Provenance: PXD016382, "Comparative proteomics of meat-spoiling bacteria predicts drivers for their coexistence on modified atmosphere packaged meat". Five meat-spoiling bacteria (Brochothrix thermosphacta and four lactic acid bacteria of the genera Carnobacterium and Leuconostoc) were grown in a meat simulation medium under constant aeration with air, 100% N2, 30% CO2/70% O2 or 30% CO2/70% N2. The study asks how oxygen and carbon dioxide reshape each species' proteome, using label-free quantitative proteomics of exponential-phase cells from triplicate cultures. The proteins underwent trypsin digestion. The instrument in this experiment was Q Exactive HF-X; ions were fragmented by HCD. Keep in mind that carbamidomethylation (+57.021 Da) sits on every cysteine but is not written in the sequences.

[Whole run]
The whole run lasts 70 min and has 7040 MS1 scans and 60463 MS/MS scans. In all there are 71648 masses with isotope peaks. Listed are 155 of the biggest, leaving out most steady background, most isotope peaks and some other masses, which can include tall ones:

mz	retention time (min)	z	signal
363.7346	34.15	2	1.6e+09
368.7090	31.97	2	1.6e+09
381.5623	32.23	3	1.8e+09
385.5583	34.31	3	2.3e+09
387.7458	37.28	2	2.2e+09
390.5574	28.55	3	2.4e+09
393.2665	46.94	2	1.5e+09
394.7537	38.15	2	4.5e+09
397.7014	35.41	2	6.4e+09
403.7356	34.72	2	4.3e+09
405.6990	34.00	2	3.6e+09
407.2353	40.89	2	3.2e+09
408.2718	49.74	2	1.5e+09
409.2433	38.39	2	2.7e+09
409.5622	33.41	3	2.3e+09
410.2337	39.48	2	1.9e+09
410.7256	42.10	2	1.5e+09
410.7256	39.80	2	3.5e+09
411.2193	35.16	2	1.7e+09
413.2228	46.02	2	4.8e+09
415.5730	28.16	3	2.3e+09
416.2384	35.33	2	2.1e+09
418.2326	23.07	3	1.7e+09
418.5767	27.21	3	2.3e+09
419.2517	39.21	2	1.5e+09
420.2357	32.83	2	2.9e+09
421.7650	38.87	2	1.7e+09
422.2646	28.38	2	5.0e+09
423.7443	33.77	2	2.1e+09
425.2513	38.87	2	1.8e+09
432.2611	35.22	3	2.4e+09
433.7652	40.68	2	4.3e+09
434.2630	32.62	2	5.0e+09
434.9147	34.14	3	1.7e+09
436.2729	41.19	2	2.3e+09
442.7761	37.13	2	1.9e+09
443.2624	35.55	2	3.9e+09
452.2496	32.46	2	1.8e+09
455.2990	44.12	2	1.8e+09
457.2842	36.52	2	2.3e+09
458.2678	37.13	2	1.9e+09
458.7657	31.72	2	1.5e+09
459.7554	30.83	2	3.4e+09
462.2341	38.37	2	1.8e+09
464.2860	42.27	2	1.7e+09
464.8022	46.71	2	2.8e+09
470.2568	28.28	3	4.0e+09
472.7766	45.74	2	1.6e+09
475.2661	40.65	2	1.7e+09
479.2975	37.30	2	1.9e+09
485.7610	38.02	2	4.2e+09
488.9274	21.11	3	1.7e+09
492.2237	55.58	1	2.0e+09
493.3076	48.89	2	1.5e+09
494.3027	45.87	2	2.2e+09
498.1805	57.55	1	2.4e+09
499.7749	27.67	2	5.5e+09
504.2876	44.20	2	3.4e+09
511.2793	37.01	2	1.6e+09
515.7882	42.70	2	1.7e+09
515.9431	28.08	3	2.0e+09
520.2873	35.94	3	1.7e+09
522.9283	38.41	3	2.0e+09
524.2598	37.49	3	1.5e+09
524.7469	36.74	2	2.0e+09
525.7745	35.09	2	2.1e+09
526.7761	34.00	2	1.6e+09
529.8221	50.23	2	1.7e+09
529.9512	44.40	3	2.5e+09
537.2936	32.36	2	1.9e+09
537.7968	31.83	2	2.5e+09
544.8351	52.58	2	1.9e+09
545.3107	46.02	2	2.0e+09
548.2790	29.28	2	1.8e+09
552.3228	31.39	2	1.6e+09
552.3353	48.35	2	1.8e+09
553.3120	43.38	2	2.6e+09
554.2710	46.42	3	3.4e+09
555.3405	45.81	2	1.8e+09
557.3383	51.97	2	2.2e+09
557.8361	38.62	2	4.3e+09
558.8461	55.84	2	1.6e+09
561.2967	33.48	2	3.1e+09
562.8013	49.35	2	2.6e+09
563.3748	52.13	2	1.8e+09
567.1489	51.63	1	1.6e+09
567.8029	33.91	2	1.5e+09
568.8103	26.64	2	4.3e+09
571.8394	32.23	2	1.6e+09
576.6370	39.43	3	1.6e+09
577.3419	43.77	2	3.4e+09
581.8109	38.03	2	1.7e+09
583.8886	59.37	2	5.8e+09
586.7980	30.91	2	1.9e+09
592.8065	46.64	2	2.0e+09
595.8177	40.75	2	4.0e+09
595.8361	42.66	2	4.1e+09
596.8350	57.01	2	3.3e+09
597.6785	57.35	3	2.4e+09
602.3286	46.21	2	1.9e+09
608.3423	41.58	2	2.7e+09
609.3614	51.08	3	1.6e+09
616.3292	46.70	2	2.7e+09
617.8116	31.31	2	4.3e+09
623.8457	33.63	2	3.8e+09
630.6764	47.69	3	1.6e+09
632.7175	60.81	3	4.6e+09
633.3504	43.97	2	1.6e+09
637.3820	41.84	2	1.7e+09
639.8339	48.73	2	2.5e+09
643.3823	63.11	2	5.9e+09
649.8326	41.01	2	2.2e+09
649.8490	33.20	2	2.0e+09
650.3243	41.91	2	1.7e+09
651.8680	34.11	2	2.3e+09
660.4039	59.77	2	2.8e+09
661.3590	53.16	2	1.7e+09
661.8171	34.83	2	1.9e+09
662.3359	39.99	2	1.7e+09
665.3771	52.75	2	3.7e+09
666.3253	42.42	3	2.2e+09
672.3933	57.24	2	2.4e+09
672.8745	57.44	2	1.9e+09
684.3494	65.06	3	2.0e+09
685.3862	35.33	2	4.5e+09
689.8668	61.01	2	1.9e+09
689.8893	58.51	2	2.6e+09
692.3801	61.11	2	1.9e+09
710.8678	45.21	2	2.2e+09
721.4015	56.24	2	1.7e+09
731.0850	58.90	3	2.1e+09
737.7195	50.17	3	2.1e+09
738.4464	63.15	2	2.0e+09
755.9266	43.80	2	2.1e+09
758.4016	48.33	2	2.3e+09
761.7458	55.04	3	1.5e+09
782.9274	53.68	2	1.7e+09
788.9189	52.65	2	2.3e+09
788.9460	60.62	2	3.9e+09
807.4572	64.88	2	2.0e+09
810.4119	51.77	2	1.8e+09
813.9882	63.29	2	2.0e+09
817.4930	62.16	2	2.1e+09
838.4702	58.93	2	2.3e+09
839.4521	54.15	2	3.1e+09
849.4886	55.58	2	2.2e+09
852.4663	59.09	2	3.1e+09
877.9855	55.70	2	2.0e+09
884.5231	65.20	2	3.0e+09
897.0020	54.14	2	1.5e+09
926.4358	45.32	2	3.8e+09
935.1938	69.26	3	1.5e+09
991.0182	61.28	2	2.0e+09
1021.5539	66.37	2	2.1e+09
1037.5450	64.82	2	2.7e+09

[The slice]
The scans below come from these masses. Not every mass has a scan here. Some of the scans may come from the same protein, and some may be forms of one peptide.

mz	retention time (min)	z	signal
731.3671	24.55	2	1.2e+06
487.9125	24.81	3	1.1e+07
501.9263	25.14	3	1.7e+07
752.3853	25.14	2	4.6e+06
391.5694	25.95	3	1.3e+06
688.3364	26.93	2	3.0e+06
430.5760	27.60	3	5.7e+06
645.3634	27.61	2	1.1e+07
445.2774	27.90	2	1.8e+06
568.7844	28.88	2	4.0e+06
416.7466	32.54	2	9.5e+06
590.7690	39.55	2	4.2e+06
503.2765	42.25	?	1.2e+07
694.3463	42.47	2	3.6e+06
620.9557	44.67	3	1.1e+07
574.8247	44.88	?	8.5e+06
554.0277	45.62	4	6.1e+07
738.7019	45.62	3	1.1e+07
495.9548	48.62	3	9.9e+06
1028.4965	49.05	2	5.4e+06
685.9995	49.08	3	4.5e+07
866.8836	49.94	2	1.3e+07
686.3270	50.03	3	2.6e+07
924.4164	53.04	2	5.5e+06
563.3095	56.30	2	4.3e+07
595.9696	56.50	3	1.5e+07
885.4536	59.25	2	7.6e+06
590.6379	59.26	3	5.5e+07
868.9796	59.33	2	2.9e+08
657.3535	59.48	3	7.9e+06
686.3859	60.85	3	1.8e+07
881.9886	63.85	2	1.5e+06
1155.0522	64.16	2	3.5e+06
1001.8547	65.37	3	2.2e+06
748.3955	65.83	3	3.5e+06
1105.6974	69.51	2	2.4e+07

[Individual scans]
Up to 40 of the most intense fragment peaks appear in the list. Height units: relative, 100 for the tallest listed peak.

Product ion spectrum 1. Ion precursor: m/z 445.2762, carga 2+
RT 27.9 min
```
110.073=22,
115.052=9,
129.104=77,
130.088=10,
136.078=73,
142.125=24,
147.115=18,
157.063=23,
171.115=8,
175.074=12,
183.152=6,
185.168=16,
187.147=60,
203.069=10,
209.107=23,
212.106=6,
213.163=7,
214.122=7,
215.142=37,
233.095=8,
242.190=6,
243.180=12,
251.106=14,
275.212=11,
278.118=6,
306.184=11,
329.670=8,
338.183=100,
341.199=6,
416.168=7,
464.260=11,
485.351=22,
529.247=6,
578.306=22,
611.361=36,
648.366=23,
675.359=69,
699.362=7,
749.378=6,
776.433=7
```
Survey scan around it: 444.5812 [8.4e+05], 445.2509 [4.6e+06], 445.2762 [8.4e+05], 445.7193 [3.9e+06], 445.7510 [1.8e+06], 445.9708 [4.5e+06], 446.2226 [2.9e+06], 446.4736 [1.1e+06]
What each peak is: no ion series assigned
Rank 1: unassigned

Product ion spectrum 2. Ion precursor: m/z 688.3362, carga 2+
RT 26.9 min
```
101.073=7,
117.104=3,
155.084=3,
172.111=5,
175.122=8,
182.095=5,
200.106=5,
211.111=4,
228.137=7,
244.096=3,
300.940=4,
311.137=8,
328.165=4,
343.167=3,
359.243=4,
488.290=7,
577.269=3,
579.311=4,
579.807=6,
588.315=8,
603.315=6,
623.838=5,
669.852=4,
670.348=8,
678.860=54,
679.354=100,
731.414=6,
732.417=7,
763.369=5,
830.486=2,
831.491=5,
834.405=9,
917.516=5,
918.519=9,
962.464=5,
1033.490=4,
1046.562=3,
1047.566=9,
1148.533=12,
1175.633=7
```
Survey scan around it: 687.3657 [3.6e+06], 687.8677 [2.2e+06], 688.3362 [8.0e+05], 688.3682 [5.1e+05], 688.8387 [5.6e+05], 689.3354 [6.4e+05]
What each peak is: y11+ = 1148.53, y8+ = 834.41, y1+ = 175.12, b2+ = 228.14, Q immonium = 101.07, y9+ = 962.46, y7+ = 763.37, y10+ = 1033.49, b2-NH3+ = 211.11, b3+ = 343.17, y5+ = 577.27
Rank 1: VQDAQASVEGESR - near certain
Probably co-isolated: QAQESVKDEAIR/2 at m/z 687.37, with b2+ = 200.11, b3+ = 328.17, y3+ = 359.24, y4+ = 488.29, y5+ = 603.32, y6+ = 731.41, y7+ = 830.49, y8+ = 917.52, y9+ = 1046.56

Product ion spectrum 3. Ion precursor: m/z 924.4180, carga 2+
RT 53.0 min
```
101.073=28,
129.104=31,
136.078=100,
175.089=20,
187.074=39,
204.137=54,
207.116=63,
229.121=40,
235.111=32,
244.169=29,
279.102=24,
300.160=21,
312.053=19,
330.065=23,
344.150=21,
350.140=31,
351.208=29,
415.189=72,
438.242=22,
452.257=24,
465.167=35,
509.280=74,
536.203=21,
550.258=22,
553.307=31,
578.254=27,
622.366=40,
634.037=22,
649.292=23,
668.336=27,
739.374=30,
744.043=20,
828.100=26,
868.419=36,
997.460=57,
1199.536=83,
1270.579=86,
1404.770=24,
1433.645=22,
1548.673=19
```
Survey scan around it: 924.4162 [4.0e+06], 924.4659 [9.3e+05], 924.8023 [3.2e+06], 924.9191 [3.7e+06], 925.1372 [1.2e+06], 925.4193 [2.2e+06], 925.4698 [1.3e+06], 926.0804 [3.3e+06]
What each peak is: Y immonium = 136.08, y11+ = 1270.58, y10+ = 1199.54, b4+ = 415.19, y2+ = 204.14, b2+ = 187.07, y1-H2O+ = 129.10, internal DYA = 350.14, b5+ = 578.25, b6+ = 649.29, y12+ = 1433.65, a5+ = 550.26, b3+ = 300.16, internal DID = 344.15, y13+ = 1548.67
Rank 1: ADIDYAWEEADTTYGK - very likely

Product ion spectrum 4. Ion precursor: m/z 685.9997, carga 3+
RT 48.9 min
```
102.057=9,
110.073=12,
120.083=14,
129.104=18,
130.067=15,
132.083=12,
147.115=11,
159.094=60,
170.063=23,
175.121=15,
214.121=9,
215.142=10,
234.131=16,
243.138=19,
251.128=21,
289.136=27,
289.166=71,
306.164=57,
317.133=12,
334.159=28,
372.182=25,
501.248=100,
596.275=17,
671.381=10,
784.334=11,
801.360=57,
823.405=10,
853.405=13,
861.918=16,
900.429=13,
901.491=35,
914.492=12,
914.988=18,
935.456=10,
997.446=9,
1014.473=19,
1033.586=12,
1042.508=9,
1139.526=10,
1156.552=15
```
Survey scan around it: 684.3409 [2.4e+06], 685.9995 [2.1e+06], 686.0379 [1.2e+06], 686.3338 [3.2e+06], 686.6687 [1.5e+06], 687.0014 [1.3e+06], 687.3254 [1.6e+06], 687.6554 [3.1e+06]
What each peak is: y4+ = 501.25, y2+ = 289.17, W immonium = 159.09, y7+ = 801.36, a2+ = 306.16, b2+ = 334.16, y4++ = 251.13, y9+ = 1014.47, internal EI = 243.14, y15++ = 861.92, b9+ = 1156.55, y1+ = 175.12, F immonium = 120.08, y8+ = 900.43, y15-NH3++ = 853.41, H immonium = 110.07, y7-NH3+ = 784.33, y16++ = 935.46, b9-NH3+ = 1139.53, internal EI-CO = 215.14, internal NV = 214.12, y9-NH3+ = 997.45, E immonium = 102.06, b8+ = 1042.51
Rank 1: WFLSEHEINVNGEPDNR - near certain

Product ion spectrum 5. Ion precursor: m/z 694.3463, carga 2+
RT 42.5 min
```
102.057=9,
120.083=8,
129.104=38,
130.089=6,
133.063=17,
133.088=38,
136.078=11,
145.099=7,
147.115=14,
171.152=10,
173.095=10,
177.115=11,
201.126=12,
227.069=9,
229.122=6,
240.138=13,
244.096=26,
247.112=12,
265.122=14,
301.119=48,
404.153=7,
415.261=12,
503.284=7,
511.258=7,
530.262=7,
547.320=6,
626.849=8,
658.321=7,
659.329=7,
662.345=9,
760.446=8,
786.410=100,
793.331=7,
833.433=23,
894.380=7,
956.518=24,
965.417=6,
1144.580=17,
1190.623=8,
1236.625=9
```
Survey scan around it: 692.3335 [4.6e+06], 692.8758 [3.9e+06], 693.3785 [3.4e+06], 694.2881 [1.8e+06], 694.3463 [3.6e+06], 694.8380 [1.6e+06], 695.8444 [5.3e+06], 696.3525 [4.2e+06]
What each peak is: y7+ = 786.41, b3+ = 301.12, y1-H2O+ = 129.10, b2+ = 244.10, y9+ = 956.52, y11+ = 1144.58, y1+ = 147.12, b2-NH3+ = 227.07, E immonium = 102.06, y4+ = 503.28, internal PADNL = 511.26, y1-NH3+ = 130.09
Rank 1: DQGMGIPADNLEK - very likely

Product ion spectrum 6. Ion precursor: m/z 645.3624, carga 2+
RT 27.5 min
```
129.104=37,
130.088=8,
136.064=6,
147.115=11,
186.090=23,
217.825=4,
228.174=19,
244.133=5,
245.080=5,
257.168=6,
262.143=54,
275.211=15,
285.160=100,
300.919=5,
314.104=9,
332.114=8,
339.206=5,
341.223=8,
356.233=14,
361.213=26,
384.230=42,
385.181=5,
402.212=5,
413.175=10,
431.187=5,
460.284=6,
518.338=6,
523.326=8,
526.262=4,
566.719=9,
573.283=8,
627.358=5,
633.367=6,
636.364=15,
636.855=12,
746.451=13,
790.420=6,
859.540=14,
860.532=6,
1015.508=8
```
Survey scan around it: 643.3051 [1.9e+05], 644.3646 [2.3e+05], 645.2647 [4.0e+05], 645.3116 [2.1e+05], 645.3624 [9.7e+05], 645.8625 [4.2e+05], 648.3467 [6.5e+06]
What each peak is: y1-H2O+ = 129.10, y2+ = 275.21, y7+ = 859.54, y6+ = 746.45, precursor-NH3++ = 636.86, y1+ = 147.12, b4-H2O+ = 413.18, b3-H2O+ = 314.10, b3+ = 332.11, y9++ = 523.33, b9+ = 1015.51, y1-NH3+ = 130.09, y4+ = 518.34, y5+ = 633.37, b4+ = 431.19, b2+ = 245.08, b5-H2O+ = 526.26
Rank 1: EDSVLLDKDKK - near certain

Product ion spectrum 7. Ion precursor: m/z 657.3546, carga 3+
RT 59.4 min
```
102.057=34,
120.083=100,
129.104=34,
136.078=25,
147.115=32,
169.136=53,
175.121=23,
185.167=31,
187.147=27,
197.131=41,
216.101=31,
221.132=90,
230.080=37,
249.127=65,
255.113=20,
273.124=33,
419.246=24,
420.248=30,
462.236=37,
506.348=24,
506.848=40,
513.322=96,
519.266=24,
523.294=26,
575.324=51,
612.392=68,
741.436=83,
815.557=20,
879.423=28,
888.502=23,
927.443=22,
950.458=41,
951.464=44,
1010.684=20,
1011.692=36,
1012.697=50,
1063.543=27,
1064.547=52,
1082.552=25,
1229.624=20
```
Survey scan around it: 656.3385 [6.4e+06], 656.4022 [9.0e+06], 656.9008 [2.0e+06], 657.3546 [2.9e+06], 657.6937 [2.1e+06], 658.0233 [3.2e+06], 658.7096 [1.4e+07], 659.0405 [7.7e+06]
What each peak is: y5+ = 575.32, y4+ = 462.24, y2-NH3+ = 273.12, Y immonium = 136.08, y1+ = 175.12
Rank 1: KLSSILSYMTDGVIATDR - toss-up

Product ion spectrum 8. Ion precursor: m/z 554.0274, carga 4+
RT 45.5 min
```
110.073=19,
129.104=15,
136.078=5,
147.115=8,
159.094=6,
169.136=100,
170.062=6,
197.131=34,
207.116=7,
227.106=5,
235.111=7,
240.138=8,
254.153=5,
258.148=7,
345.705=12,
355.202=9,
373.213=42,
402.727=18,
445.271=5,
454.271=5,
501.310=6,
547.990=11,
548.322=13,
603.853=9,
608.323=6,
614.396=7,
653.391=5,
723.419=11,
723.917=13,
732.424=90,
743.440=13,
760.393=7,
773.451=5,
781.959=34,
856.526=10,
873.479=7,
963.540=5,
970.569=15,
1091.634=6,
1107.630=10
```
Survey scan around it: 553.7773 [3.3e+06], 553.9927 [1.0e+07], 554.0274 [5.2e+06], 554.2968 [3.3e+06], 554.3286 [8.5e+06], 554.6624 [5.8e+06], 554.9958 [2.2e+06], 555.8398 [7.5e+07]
What each peak is: no ion series assigned
Rank 1: no confident match

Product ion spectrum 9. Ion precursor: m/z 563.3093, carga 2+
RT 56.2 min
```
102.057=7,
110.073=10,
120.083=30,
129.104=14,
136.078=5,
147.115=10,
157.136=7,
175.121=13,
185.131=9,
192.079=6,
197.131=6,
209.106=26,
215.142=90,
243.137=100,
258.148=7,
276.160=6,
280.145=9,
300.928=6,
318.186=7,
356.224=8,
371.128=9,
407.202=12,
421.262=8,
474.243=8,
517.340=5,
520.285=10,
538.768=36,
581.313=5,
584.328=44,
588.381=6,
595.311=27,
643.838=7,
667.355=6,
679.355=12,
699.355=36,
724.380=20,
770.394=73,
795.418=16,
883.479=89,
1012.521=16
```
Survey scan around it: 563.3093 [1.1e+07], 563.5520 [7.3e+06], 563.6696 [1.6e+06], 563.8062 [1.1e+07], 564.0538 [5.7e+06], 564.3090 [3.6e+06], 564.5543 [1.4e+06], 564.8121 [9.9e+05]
What each peak is: b2+ = 243.14, a2+ = 215.14, y7+ = 883.48, y6+ = 770.39, y4+ = 584.33, y5+ = 699.36, F immonium = 120.08, y8+ = 1012.52, y1+ = 175.12, internal IA = 185.13, y3+ = 421.26, b3+ = 356.22, internal IA-CO = 157.14, E immonium = 102.06, Y immonium = 136.08
Rank 1: LEIADYFVR - near certain

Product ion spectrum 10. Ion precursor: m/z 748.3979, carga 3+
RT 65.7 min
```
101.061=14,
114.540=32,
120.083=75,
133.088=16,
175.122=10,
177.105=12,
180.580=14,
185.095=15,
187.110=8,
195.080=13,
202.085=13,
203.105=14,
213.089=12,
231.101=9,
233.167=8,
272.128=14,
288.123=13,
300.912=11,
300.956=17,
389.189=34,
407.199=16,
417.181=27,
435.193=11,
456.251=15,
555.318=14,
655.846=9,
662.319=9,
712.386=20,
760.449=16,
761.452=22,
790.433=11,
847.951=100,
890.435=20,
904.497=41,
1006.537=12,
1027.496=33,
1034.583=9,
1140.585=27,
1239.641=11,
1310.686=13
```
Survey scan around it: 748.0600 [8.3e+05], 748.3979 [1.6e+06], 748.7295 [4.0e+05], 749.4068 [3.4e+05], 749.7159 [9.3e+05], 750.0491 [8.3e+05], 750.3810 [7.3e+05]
What each peak is: y15++ = 847.95, F immonium = 120.08, y16++ = 904.50, y8+ = 1027.50, y9+ = 1140.59, b4-H2O+ = 417.18, y12++ = 712.39, y7+ = 890.44, a4+ = 407.20, a2+ = 203.11, internal N(+0.98)GV = 272.13, b3+ = 288.12, y11+ = 1310.69, y18++ = 1006.54, b2-H2O+ = 213.09, b4+ = 435.19, y14++ = 790.43, y10+ = 1239.64, y1+ = 175.12, y11++ = 655.85, y5+ = 662.32, b2+ = 231.10
Rank 1: ETGFIN(+0.98)GVIAVLHDITEQER with an M+1 precursor - very likely

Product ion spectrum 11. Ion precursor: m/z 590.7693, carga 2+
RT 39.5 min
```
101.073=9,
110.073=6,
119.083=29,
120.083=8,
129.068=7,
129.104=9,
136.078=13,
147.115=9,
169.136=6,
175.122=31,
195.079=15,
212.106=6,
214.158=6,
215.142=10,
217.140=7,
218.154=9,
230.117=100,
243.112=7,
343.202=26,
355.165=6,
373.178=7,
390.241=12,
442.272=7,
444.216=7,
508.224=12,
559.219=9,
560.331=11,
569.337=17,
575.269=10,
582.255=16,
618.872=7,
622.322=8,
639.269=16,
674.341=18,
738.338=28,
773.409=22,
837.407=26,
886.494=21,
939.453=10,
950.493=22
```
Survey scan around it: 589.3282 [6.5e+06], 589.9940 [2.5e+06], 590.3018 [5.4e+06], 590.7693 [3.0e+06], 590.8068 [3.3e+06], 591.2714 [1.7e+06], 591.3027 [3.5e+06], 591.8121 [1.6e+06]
What each peak is: y1+ = 175.12, precursor-NH3++ = 582.26, b5+ = 559.22, y4+ = 622.32, F immonium = 120.08
Rank 1: RDGDDNWFR - very likely

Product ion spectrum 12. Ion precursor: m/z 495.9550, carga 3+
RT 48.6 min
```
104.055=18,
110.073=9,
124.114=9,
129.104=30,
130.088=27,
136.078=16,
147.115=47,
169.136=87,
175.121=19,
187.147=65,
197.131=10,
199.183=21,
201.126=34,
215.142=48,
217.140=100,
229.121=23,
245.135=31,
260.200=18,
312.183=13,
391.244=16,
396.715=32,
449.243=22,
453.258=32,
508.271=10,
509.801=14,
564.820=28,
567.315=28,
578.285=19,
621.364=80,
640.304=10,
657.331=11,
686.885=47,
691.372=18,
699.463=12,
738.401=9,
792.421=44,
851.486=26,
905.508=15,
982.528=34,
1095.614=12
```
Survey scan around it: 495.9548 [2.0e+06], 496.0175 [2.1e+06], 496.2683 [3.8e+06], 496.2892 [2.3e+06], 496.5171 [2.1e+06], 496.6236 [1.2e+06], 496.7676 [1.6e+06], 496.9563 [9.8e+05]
What each peak is: a2+ = 217.14, y11++ = 621.36, y1+ = 147.12, y12++ = 686.89, b2+ = 245.14, y1-H2O+ = 129.10, y10++ = 564.82, y1-NH3+ = 130.09, M immonium = 104.06, y2+ = 260.20, y3+ = 391.24, b10+ = 1095.61
Rank 1: IMLINRPAADMLK - near certain

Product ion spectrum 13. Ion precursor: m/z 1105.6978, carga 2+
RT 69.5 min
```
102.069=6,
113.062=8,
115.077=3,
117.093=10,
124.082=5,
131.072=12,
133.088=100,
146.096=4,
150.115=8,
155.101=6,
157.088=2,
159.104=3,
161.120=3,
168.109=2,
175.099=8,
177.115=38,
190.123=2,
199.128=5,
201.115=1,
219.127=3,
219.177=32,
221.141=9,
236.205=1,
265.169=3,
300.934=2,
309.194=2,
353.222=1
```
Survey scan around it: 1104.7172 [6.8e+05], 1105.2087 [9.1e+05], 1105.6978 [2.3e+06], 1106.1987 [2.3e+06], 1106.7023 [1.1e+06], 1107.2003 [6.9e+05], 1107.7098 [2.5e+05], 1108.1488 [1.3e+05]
What each peak is: no ion series assigned
Rank 1: unknown

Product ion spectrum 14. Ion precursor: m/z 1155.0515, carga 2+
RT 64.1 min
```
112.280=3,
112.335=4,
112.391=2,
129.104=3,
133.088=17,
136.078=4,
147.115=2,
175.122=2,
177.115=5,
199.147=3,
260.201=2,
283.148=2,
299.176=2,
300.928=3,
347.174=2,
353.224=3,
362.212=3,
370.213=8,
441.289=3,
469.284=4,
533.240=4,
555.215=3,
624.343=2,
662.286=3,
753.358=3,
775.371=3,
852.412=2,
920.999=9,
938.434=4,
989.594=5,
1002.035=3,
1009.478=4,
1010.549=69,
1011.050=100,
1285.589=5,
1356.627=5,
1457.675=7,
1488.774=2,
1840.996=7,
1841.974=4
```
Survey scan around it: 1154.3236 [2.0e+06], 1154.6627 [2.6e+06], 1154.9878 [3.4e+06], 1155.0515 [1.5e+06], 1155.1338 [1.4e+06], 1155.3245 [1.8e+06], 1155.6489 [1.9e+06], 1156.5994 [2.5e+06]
What each peak is: y13+ = 1457.68, y11+ = 1285.59, y12+ = 1356.63, Y immonium = 136.08, y9+ = 1009.48, y5+ = 533.24, y8+ = 938.43, b3+ = 362.21, b6+ = 753.36, y7+ = 775.37, b2+ = 199.15, y6+ = 662.29, y1+ = 175.12, y3+ = 347.17
Rank 1: VVYFEDVTAEFAYLEGEGDR - near certain

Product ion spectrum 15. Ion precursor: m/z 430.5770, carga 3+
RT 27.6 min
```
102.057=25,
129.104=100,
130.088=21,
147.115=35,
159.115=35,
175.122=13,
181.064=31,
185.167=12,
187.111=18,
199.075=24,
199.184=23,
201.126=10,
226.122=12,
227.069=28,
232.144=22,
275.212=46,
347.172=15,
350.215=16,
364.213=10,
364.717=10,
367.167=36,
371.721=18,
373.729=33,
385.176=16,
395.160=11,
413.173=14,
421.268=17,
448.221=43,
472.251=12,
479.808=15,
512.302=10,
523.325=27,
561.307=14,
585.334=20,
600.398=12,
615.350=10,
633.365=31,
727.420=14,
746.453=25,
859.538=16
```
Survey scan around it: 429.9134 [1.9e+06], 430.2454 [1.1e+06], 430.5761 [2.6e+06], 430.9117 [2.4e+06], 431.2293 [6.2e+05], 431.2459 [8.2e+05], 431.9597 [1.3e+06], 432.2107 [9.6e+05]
Same neutral mass as scan 6, in a different charge state and at about the same time. The peaks in common include scan 6's y1+, y2+, y5+, y6+, y7+ and y9++.
What each peak is: y1-H2O+ = 129.10, y2+ = 275.21, y1+ = 147.12, y6++ = 373.73, y5+ = 633.37, b2-H2O+ = 227.07, y9++ = 523.33, a1+ = 102.06, y6+ = 746.45, y1-NH3+ = 130.09, y3-NH3++ = 187.11, y7-H2O++ = 421.27, y7+ = 859.54, y8++ = 479.81, b4-H2O+ = 413.17, internal LDKD = 472.25, y5-H2O+ = 615.35
Rank 1: EDSVLLDKDKK - near certain

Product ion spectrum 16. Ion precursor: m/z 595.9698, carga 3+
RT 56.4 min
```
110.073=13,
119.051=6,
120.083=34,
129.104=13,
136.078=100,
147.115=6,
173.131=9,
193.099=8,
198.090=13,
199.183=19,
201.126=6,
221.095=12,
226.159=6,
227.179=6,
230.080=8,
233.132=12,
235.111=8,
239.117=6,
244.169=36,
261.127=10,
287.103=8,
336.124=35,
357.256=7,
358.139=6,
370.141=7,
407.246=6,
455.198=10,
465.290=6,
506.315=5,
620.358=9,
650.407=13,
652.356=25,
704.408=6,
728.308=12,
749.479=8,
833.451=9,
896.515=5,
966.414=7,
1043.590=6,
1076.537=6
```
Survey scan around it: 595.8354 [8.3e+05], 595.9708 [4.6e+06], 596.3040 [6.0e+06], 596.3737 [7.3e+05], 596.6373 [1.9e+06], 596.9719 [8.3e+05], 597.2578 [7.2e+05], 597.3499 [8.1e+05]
What each peak is: Y immonium = 136.08, y2+ = 244.17, b3+ = 336.12, F immonium = 120.08, y11++ = 652.36, y6+ = 650.41, y1-H2O+ = 129.10, H immonium = 110.07, b2+ = 221.10, internal PY-CO = 233.13, internal PY = 261.13, y11-CH4SO++ = 620.36, a2+ = 193.10, y7+ = 749.48, y3+ = 357.26, y9+ = 1043.59, y2-H2O+ = 226.16, y1+ = 147.12, internal GVHL = 407.25, y8+ = 896.52
Rank 1: YGDFPYFM(+15.99)VGVHLPK - near certain

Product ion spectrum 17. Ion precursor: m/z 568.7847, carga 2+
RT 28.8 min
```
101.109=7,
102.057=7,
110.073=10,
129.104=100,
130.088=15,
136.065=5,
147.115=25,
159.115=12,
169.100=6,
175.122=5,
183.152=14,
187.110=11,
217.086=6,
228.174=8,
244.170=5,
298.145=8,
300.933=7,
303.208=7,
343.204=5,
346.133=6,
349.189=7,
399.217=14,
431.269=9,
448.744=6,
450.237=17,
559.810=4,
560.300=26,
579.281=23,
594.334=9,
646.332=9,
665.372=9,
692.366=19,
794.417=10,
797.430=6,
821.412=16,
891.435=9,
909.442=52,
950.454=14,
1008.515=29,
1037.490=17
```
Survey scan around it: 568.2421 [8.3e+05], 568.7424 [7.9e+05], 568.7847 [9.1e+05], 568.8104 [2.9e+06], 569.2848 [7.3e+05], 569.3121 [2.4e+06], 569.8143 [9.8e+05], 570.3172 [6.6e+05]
What each peak is: y5+ = 579.28, y6+ = 692.37, y9+ = 1037.49, y4+ = 450.24, y7+ = 821.41, y8+ = 950.45, a2+ = 159.12, b2+ = 187.11, b3-H2O+ = 298.15, y3+ = 349.19, E immonium = 102.06, b2-H2O+ = 169.10, y1+ = 175.12
Rank 1: VSEELETSSR - near certain
Probably co-isolated: KVDEAYGAGVK/2 at m/z 568.81, with y1+ = 147.12, b2+ = 228.17, y3+ = 303.21, b3+ = 343.20, y5+ = 431.27, y6+ = 594.33, y7+ = 665.37, y8+ = 794.42, b9+ = 891.44, y9+ = 909.44, y10+ = 1008.52

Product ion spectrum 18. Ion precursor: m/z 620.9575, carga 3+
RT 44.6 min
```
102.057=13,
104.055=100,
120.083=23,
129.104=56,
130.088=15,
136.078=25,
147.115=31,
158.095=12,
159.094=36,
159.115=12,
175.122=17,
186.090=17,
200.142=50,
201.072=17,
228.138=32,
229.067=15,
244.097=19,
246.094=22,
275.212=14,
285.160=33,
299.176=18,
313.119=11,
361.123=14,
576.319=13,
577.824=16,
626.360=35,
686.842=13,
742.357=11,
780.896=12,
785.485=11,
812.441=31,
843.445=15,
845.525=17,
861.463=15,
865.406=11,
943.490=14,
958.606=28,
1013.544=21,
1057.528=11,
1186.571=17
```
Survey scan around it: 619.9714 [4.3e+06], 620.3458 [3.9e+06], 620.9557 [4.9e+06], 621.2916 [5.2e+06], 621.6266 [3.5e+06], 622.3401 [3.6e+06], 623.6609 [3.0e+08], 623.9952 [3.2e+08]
What each peak is: M immonium = 104.06, y1-H2O+ = 129.10, W immonium = 159.09, y5+ = 626.36, y1+ = 147.12, y6+ = 812.44, Y immonium = 136.08, b2+ = 246.09, internal DQ = 244.10, y9+ = 1186.57, y1-NH3+ = 130.09, b2-NH3+ = 229.07, y2+ = 275.21, b3+ = 361.12, y7+ = 943.49, y11++ = 686.84, E immonium = 102.06, y8+ = 1057.53, y12-NH3++ = 742.36, y14++ = 865.41
Rank 1: MNDQSVENMWSTYKK - near certain

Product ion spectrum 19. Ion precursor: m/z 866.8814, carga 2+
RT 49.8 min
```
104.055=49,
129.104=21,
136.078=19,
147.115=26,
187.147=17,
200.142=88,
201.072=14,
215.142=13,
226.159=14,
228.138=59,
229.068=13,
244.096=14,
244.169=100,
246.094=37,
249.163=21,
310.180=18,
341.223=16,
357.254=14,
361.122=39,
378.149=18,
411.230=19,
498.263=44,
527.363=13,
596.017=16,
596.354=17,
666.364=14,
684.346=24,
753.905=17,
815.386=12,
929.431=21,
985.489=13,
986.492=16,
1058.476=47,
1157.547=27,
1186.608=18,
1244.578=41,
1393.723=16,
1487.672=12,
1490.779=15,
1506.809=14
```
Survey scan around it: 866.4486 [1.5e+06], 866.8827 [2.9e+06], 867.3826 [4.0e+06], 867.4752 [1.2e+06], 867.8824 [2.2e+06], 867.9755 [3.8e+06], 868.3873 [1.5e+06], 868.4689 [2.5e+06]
Against scan 18, this peptide measures about 128.10 Da lighter. Shared peaks include that scan's b2+, b3+ and y1+. Shifted by that mass: that scan's y5+ to 498.26 (y4+ here), y6+ to 684.35 (y5+ here), y7+ to 815.39 (y6+ here), y8+ to 929.43 (y7+ here), y9+ to 1058.48 (y8+ here).
What each peak is: M immonium = 104.06, y8+ = 1058.48, y4+ = 498.26, y10+ = 1244.58, b3+ = 361.12, b2+ = 246.09, y9+ = 1157.55, y1+ = 147.12, y5+ = 684.35, y7+ = 929.43, y1-H2O+ = 129.10, Y immonium = 136.08, y3+ = 411.23, y2+ = 310.18, internal DQ = 244.10, b2-NH3+ = 229.07, y12+ = 1487.67, y6+ = 815.39
Rank 1: MNDQSVENMWSTYK - near certain

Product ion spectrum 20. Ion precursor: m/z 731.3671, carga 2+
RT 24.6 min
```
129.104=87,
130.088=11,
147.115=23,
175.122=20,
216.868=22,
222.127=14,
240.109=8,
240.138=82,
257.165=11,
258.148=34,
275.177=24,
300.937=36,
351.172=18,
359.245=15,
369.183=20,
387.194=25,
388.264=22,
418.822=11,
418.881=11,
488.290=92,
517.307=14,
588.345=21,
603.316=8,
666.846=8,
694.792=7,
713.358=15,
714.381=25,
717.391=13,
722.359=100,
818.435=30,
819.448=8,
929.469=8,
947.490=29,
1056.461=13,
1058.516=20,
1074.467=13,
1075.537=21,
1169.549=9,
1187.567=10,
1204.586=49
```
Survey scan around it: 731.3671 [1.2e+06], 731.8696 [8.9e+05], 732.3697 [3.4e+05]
What each peak is: precursor-H2O++ = 722.36, y1-H2O+ = 129.10, b2-H2O+ = 240.14, y10+ = 1204.59, b2+ = 258.15, y7+ = 818.44, y8+ = 947.49, b3+ = 387.19, y2+ = 275.18, y1+ = 147.12, y3+ = 388.26, y9+ = 1075.54, y5+ = 588.35, b3-H2O+ = 369.18, y9-NH3+ = 1058.52, y4+ = 517.31, y6+ = 717.39, b9+ = 1074.47, b9-H2O+ = 1056.46, y1-NH3+ = 130.09, y2-H2O+ = 257.17, b10+ = 1187.57, b10-H2O+ = 1169.55, y11++ = 666.85, y8-H2O+ = 929.47
Rank 1: EKEQETEAEIQK - near certain

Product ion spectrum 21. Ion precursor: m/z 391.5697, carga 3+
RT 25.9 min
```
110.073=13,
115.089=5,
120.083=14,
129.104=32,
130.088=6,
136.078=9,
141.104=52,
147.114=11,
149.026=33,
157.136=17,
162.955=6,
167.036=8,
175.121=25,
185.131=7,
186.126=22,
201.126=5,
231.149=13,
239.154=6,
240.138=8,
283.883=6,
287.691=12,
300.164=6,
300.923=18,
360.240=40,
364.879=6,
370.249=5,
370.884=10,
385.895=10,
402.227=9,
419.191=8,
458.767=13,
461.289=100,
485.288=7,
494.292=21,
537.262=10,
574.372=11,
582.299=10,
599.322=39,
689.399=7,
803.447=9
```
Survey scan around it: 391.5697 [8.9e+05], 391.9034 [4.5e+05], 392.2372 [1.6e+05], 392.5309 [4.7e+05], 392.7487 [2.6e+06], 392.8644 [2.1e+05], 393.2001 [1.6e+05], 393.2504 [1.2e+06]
What each peak is: y4+ = 461.29, y3+ = 360.24, b5+ = 599.32, y1+ = 175.12, internal GK = 186.13, y4++ = 231.15, y5++ = 287.69, y5+ = 574.37, precursor-NH3+++ = 385.90, b5-NH3+ = 582.30, b5++ = 300.16
Rank 1: KNLNELTGKR - very likely

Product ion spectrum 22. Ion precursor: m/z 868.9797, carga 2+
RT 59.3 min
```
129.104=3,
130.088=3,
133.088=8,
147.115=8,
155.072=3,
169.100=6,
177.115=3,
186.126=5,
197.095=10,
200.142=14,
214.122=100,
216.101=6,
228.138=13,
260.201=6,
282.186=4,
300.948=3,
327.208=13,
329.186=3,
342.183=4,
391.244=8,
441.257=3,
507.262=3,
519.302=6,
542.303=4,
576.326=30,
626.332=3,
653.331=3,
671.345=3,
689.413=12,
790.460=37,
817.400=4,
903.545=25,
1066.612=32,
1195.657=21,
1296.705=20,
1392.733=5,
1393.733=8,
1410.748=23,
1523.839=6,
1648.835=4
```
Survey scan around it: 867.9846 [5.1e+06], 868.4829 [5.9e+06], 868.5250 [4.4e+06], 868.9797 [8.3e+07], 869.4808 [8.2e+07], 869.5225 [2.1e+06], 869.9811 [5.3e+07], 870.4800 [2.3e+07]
What each peak is: b2+ = 214.12, y7+ = 790.46, y9+ = 1066.61, y5+ = 576.33, y8+ = 903.55, y12+ = 1410.75, y10+ = 1195.66, y11+ = 1296.71, internal NI-CO = 200.14, internal NI = 228.14, b3+ = 327.21, y6+ = 689.41, b2-NH3+ = 197.10, y12-NH3+ = 1393.73, y3+ = 391.24, y1+ = 147.12, internal NT = 216.10, y13+ = 1523.84, y4+ = 519.30, y2+ = 260.20, a2+ = 186.13, y12-H2O+ = 1392.73, b5+ = 542.30, internal NIN = 342.18, y1-H2O+ = 129.10, internal INT = 329.19, b4+ = 441.26, b6+ = 671.35, b6-H2O+ = 653.33, y1-NH3+ = 130.09
Rank 1: VNINTEYITLGQMLK - near certain

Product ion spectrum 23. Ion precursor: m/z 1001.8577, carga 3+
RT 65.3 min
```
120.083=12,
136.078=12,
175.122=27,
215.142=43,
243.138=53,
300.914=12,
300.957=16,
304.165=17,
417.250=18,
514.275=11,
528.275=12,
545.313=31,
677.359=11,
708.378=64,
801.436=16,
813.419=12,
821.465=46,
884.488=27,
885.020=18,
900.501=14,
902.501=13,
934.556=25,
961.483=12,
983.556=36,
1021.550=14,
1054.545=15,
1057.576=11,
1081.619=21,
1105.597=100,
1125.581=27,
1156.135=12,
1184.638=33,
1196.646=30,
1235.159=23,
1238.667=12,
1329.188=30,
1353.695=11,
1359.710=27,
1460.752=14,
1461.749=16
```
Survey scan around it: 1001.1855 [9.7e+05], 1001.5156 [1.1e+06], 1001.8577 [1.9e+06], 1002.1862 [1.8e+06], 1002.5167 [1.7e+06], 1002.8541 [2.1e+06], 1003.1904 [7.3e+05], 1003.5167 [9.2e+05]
What each peak is: y5+ = 708.38, internal LE = 243.14, y6+ = 821.47, internal LE-CO = 215.14, y4+ = 545.31, y9+ = 1196.65, b10+ = 1125.58, y1+ = 175.12, y10+ = 1359.71, y7+ = 934.56, y8+ = 1081.62, y3+ = 417.25, y2+ = 304.17, y11+ iso1 = 1461.75, b9+ = 1054.55, y11+ = 1460.75, F immonium = 120.08, b11+ = 1238.67, Y immonium = 136.08, b12+ = 1353.70
Rank 1: IQGLHYDNLALDSTTYDFLLYQLER with an M+2 precursor - near certain

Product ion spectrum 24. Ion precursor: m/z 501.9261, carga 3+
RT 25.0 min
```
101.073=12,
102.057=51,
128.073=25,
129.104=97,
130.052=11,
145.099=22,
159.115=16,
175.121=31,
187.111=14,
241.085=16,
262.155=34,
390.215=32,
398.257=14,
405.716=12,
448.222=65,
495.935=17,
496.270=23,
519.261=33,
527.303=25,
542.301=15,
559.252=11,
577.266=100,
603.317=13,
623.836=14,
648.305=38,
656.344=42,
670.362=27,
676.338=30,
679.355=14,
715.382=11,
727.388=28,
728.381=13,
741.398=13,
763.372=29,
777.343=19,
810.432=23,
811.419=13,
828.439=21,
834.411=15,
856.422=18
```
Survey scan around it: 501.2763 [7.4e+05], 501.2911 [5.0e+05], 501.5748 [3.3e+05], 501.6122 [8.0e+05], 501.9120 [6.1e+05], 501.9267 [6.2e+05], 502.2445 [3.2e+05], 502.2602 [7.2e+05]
Against scan 2, the neutral mass is about 128.10 Da heavier. The peaks in common include that scan's y1+, y5+, y7+ and y8+.
What each peak is: y5+ = 577.27, y4+ = 448.22, E immonium = 102.06, y2+ = 262.16, y1+ = 175.12, y6+ = 676.34, y7+ = 763.37, b6+ = 670.36, b8+ = 828.44, b5+ = 542.30, y8+ = 834.41, b7+ = 741.40, Q immonium = 101.07, b8-H2O++ = 405.72, y5-H2O+ = 559.25
Rank 1: KVQDAQASVEGESR - near certain

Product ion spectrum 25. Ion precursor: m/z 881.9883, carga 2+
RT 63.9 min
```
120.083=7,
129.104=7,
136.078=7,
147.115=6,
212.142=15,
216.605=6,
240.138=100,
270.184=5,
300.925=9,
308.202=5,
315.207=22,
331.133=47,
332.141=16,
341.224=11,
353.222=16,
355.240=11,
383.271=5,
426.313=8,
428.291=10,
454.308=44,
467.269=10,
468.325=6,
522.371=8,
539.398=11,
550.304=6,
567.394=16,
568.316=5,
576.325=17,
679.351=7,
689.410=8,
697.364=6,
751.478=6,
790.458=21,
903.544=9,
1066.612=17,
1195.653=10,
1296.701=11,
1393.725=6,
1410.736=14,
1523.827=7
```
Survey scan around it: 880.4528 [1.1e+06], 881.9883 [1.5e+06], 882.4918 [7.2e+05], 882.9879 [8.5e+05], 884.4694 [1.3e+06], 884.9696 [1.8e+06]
Relative to scan 22, this peptide measures about 26.02 Da heavier. Recurring here: scan 22's y6+, y7+, y8+, y9+, y10+, y11+, y12+ and y13+. Moved by the same mass: that scan's b2+ to 240.14, b3+ to 353.22, b4+ to 467.27, b5+ to 568.32, b6+ to 697.36.
What each peak is: b2+ = 240.14, y7+ = 790.46, y5+ = 576.33, y9+ = 1066.61, b3+ = 353.22, a2+ = 212.14, y12+ = 1410.74, y11+ = 1296.70, b4+ = 467.27, y10+ = 1195.65, y8+ = 903.54, y6+ = 689.41, y1-H2O+ = 129.10, y13+ = 1523.83, b6-H2O+ = 679.35, Y immonium = 136.08, y1+ = 147.12, b5-H2O+ = 550.30, y12-NH3+ = 1393.73, b6+ = 697.36, b5+ = 568.32
Rank 1: (+26.02)-VNINTEYITLGQMLK - very likely

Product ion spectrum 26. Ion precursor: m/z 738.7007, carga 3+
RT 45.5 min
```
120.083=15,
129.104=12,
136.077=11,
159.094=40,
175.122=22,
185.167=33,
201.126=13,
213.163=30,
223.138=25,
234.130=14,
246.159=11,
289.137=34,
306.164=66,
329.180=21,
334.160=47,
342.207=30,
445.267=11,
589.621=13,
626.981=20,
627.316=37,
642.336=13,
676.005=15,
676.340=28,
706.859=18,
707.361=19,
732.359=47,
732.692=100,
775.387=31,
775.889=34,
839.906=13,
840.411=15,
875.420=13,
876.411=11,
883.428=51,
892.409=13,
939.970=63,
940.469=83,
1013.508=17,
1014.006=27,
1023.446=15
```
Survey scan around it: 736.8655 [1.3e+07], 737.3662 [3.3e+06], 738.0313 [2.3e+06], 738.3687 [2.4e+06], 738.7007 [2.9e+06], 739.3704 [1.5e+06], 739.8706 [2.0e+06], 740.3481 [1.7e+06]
What each peak is: precursor-NH3+++ iso1 = 732.69, y16++ iso1 = 940.47, a2+ = 306.16, y16++ = 939.97, y15++ = 883.43, b2+ = 334.16, precursor-NH3+++ = 732.36, W immonium = 159.09, y16+++ iso1 = 627.32, y13++ iso1 = 775.89, y13++ = 775.39, b11-H2O++ = 676.34, y17++ iso1 = 1014.01, y3++ = 223.14, y1+ = 175.12, y5++ = 329.18, y16+++ = 626.98, y12++ iso1 = 707.36, y12++ = 706.86, y17++ = 1013.51, y14++ iso1 = 840.41, y17+++ = 676.01, F immonium = 120.08, y11++ = 642.34, internal LS = 201.13, y14++ = 839.91, y3+ = 445.27
Rank 1: WFLSEHEINVNGEPDNRR with an M+2 precursor - near certain

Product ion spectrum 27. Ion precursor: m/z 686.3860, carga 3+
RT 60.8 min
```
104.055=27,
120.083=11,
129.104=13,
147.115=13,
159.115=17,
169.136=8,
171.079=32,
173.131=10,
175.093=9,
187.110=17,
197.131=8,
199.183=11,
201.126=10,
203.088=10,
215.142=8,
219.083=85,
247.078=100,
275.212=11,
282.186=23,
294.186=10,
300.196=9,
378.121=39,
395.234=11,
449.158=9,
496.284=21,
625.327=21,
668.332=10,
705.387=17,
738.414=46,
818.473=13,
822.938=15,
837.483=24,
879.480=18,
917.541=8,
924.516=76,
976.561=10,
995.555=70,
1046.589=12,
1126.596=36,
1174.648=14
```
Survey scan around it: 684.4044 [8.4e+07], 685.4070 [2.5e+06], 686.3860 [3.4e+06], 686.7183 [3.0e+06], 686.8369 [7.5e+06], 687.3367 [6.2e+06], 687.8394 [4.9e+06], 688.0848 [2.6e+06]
What each peak is: b3-H2O+ = 282.19, y15++ = 879.48, y6+ = 705.39, b2+ = 187.11, a2+ = 159.12, y14++ = 822.94, y10+ = 1174.65, y1-H2O+ = 129.10, y7+ = 818.47, y1+ = 147.12, y9+ = 1046.59, y2+ = 275.21, b3+ = 300.20, y8+ = 917.54
Rank 1: VSLLENNIQEVISEVDKK - near certain

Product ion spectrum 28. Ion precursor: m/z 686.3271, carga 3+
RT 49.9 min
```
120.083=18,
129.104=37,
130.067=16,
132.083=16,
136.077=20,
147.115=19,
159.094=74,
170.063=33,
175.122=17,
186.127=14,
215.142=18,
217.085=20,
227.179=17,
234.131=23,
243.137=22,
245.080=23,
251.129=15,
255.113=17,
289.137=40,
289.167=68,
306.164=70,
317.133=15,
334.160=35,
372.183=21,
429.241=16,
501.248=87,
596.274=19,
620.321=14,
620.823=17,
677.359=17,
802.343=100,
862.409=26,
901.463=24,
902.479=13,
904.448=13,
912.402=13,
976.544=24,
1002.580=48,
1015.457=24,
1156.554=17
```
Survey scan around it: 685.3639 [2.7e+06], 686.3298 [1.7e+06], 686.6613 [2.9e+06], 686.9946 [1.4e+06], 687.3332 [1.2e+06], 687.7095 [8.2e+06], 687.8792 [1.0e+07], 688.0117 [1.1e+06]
Against scan 4, this peptide measures about 0.98 Da heavier. The peaks in common include that scan's b2+, b9+, y1+, y2+, y4+ and y4++. Moved by the same mass, divided by the ion's charge: that scan's y7+ to 802.34, y9+ to 1015.46, y15++ to 862.41.
What each peak is: y7+ = 802.34, y4+ = 501.25, W immonium = 159.09, a2+ = 306.16, y2+ = 289.17, b2+ = 334.16, y15++ = 862.41, y9+ = 1015.46, internal EI = 243.14, internal SE = 217.09, F immonium = 120.08, internal EI-CO = 215.14, y1+ = 175.12, b9+ = 1156.55, y4++ = 251.13
Rank 1: WFLSEHEINVN(+0.98)GEPDNR - likely

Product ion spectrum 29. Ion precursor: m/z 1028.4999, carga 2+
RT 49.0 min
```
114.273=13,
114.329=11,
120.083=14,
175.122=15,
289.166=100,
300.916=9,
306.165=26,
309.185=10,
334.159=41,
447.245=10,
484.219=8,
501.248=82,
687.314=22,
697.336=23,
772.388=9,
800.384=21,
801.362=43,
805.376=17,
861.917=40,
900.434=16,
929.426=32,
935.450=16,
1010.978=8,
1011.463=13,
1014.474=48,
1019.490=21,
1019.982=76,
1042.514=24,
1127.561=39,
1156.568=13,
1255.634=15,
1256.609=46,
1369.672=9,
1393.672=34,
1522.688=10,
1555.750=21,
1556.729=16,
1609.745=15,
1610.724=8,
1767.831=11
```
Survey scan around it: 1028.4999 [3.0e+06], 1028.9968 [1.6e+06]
The same neutral mass as scan 4, in a different charge state and at about the same time. Shared peaks include that scan's y1+, y2+, y4+, y7+, y8+, y9+, y15++ and y16++.
What each peak is: y2+ = 289.17, y4+ = 501.25, precursor-NH3++ = 1019.98, y9+ = 1014.47, y11+ = 1256.61, y7+ = 801.36, b2+ = 334.16, y15++ = 861.92, y10+ = 1127.56, y12+ = 1393.67, b7+ = 929.43, a2+ = 306.17, b8+ = 1042.51, y12++ = 697.34, y6+ = 687.31, b6+ = 800.38, b13+ = 1555.75, precursor-H2O++ = 1019.49, y14++ = 805.38, y8+ = 900.43, y16++ = 935.45, b10+ = 1255.63, y14+ = 1609.75, y1+ = 175.12, F immonium = 120.08, b9+ = 1156.57, b15+ = 1767.83, b3+ = 447.25, a6+ = 772.39, b11+ = 1369.67, y4-NH3+ = 484.22
Rank 1: WFLSEHEINVNGEPDNR - near certain

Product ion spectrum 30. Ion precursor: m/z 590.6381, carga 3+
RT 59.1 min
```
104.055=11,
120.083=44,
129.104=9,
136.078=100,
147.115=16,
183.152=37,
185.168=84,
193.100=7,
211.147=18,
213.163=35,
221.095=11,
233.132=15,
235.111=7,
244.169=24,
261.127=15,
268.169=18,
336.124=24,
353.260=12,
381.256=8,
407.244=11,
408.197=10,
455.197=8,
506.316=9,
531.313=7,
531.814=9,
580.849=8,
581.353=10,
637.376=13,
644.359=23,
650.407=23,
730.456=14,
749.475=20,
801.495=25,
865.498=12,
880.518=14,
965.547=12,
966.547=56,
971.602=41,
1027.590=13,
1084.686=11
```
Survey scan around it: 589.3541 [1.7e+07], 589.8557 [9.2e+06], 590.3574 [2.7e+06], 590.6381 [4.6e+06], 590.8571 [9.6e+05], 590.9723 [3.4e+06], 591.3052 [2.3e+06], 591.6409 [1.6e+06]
Compared with scan 16, the neutral mass is about 16.00 Da lighter. Recurring here: that scan's b2+, b3+, y1+, y2+, y6+ and y7+. Moved by the same mass, divided by the ion's charge: that scan's y8+ to 880.52, y9+ to 1027.59, y11++ to 644.36.
What each peak is: Y immonium = 136.08, F immonium = 120.08, b3+ = 336.12, y2+ = 244.17, y6+ = 650.41, y11++ = 644.36, y7+ = 749.48, y1+ = 147.12, y8+ = 880.52, y9+ = 1027.59, b2+ = 221.10, internal GVHL = 407.24, M immonium = 104.06, internal FPY = 408.20, y1-H2O+ = 129.10, a2+ = 193.10
Rank 1: YGDFPYFMVGVHLPK - near certain

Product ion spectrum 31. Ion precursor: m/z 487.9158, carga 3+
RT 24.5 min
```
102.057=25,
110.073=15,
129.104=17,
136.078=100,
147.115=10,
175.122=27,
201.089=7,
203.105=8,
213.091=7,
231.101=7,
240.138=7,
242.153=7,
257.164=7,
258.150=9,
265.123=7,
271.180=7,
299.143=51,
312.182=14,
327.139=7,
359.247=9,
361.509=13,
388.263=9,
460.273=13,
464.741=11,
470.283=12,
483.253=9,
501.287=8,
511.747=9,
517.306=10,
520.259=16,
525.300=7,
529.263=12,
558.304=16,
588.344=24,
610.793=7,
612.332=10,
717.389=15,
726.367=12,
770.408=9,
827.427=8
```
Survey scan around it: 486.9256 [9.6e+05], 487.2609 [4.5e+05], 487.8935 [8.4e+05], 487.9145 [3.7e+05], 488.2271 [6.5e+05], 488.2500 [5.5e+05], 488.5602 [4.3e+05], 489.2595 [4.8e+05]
The same neutral mass as scan 20, at another charge and at about the same time. Recurring here: that scan's b2+, y1+, y3+, y4+, y5+ and y6+.
What each peak is: a1+ = 102.06, y5+ = 588.34, y1-H2O+ = 129.10, y6+ = 717.39, y1+ = 147.12, y4+ = 517.31, b2+ = 258.15, y3+ = 388.26, b2-H2O+ = 240.14, y2-H2O+ = 257.16
Rank 1: EKEQETEAEIQK - near certain

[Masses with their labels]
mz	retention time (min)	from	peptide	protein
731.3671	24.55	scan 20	EKEQETEAEIQK	walK
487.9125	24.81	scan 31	EKEQETEAEIQK	walK
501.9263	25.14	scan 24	KVQDAQASVEGESR	walK
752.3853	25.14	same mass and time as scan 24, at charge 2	KVQDAQASVEGESR	walK
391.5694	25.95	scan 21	KNLNELTGKR	rpsC
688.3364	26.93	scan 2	VQDAQASVEGESR	walK
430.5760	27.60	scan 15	EDSVLLDKDKK	walK
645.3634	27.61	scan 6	EDSVLLDKDKK	walK
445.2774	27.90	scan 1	not assigned	-
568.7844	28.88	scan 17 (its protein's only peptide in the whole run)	VSEELETSSR	histidine kinase (A0A1D2KUX5) (rests on one peptide)
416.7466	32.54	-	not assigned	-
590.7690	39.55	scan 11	RDGDDNWFR	hemQ
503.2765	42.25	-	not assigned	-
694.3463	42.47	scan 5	DQGMGIPADNLEK	walK
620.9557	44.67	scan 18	MNDQSVENMWSTYKK	ASCH domain-containing protein (A0A1D2KMH0)
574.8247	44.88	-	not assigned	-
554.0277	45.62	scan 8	not assigned	-
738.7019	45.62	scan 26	WFLSEHEINVNGEPDNRR with an M+2 precursor	Uncharacterized protein (A0A1D2KFJ4)
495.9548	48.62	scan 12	IMLINRPAADMLK	walK
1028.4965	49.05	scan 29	WFLSEHEINVNGEPDNR	Uncharacterized protein (A0A1D2KFJ4)
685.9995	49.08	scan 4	WFLSEHEINVNGEPDNR	Uncharacterized protein (A0A1D2KFJ4)
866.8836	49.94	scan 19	MNDQSVENMWSTYK	ASCH domain-containing protein (A0A1D2KMH0)
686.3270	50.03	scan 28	WFLSEHEINVN(+0.98)GEPDNR (uncertain)	Uncharacterized protein (A0A1D2KFJ4), if the peptide is right
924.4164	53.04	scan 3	ADIDYAWEEADTTYGK	rpsC
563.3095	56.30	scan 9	LEIADYFVR	hemQ
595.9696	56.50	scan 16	YGDFPYFM(+15.99)VGVHLPK	hemQ
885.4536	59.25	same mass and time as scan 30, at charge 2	YGDFPYFMVGVHLPK	hemQ
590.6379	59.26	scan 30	YGDFPYFMVGVHLPK	hemQ
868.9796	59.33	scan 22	VNINTEYITLGQMLK	Uncharacterized protein (A0A1D2KFJ4)
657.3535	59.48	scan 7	KLSSILSYMTDGVIATDR (uncertain)	walK, if the peptide is right
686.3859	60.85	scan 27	VSLLENNIQEVISEVDKK	walK
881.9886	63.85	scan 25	(+26.02)-VNINTEYITLGQMLK	Uncharacterized protein (A0A1D2KFJ4)
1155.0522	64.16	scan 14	VVYFEDVTAEFAYLEGEGDR	ASCH domain-containing protein (A0A1D2KMH0)
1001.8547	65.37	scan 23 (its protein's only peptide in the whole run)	IQGLHYDNLALDSTTYDFLLYQLER with an M+2 precursor	histidine kinase (A0A1D2KUX5) (rests on one peptide)
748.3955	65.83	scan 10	ETGFIN(+0.98)GVIAVLHDITEQER with an M+1 precursor	walK
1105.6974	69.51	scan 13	not assigned	-

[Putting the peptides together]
- Scans 2, 5, 6, 10, 12, 15, 20, 24, 27 and 31: 8 peptides of histidine kinase (walK, A0A1D2K437). These scans cover residues 53-70, 77-88, 143-153, 259-272, 294-306, 362-381 and 540-552 of its 619 residues. Scan 7 may belong here too.
- Scans 3 and 21: 2 peptides of Small ribosomal subunit protein uS3 (rpsC, A0AAW9JXW7, Carnobacterium maltaromaticum). These scans cover residues 88-97 and 179-194 of its 218 residues.
- Scans 4, 22, 25, 26 and 29: 3 peptides of Uncharacterized protein (CNY62_05930, A0A1D2KFJ4). These scans cover residues 4-18 and 31-48 of its 72 residues. Scan 28 may belong here too.
- Scans 9, 11, 16 and 30: 3 peptides of Coproheme decarboxylase (hemQ, A0A1D2LJE6). These scans cover residues 92-100, 149-157 and 224-238 of its 247 residues.
- Scans 14, 18 and 19: 3 peptides of ASCH domain-containing protein (BTBSAS_40109, A0A1D2KMH0). These scans cover residues 1-15 and 91-110 of its 150 residues.
- Scans 17 and 23: 2 peptides of histidine kinase (CNY62_00215, A0A1D2KUX5). These scans cover residues 27-36 and 191-215 of its 464 residues.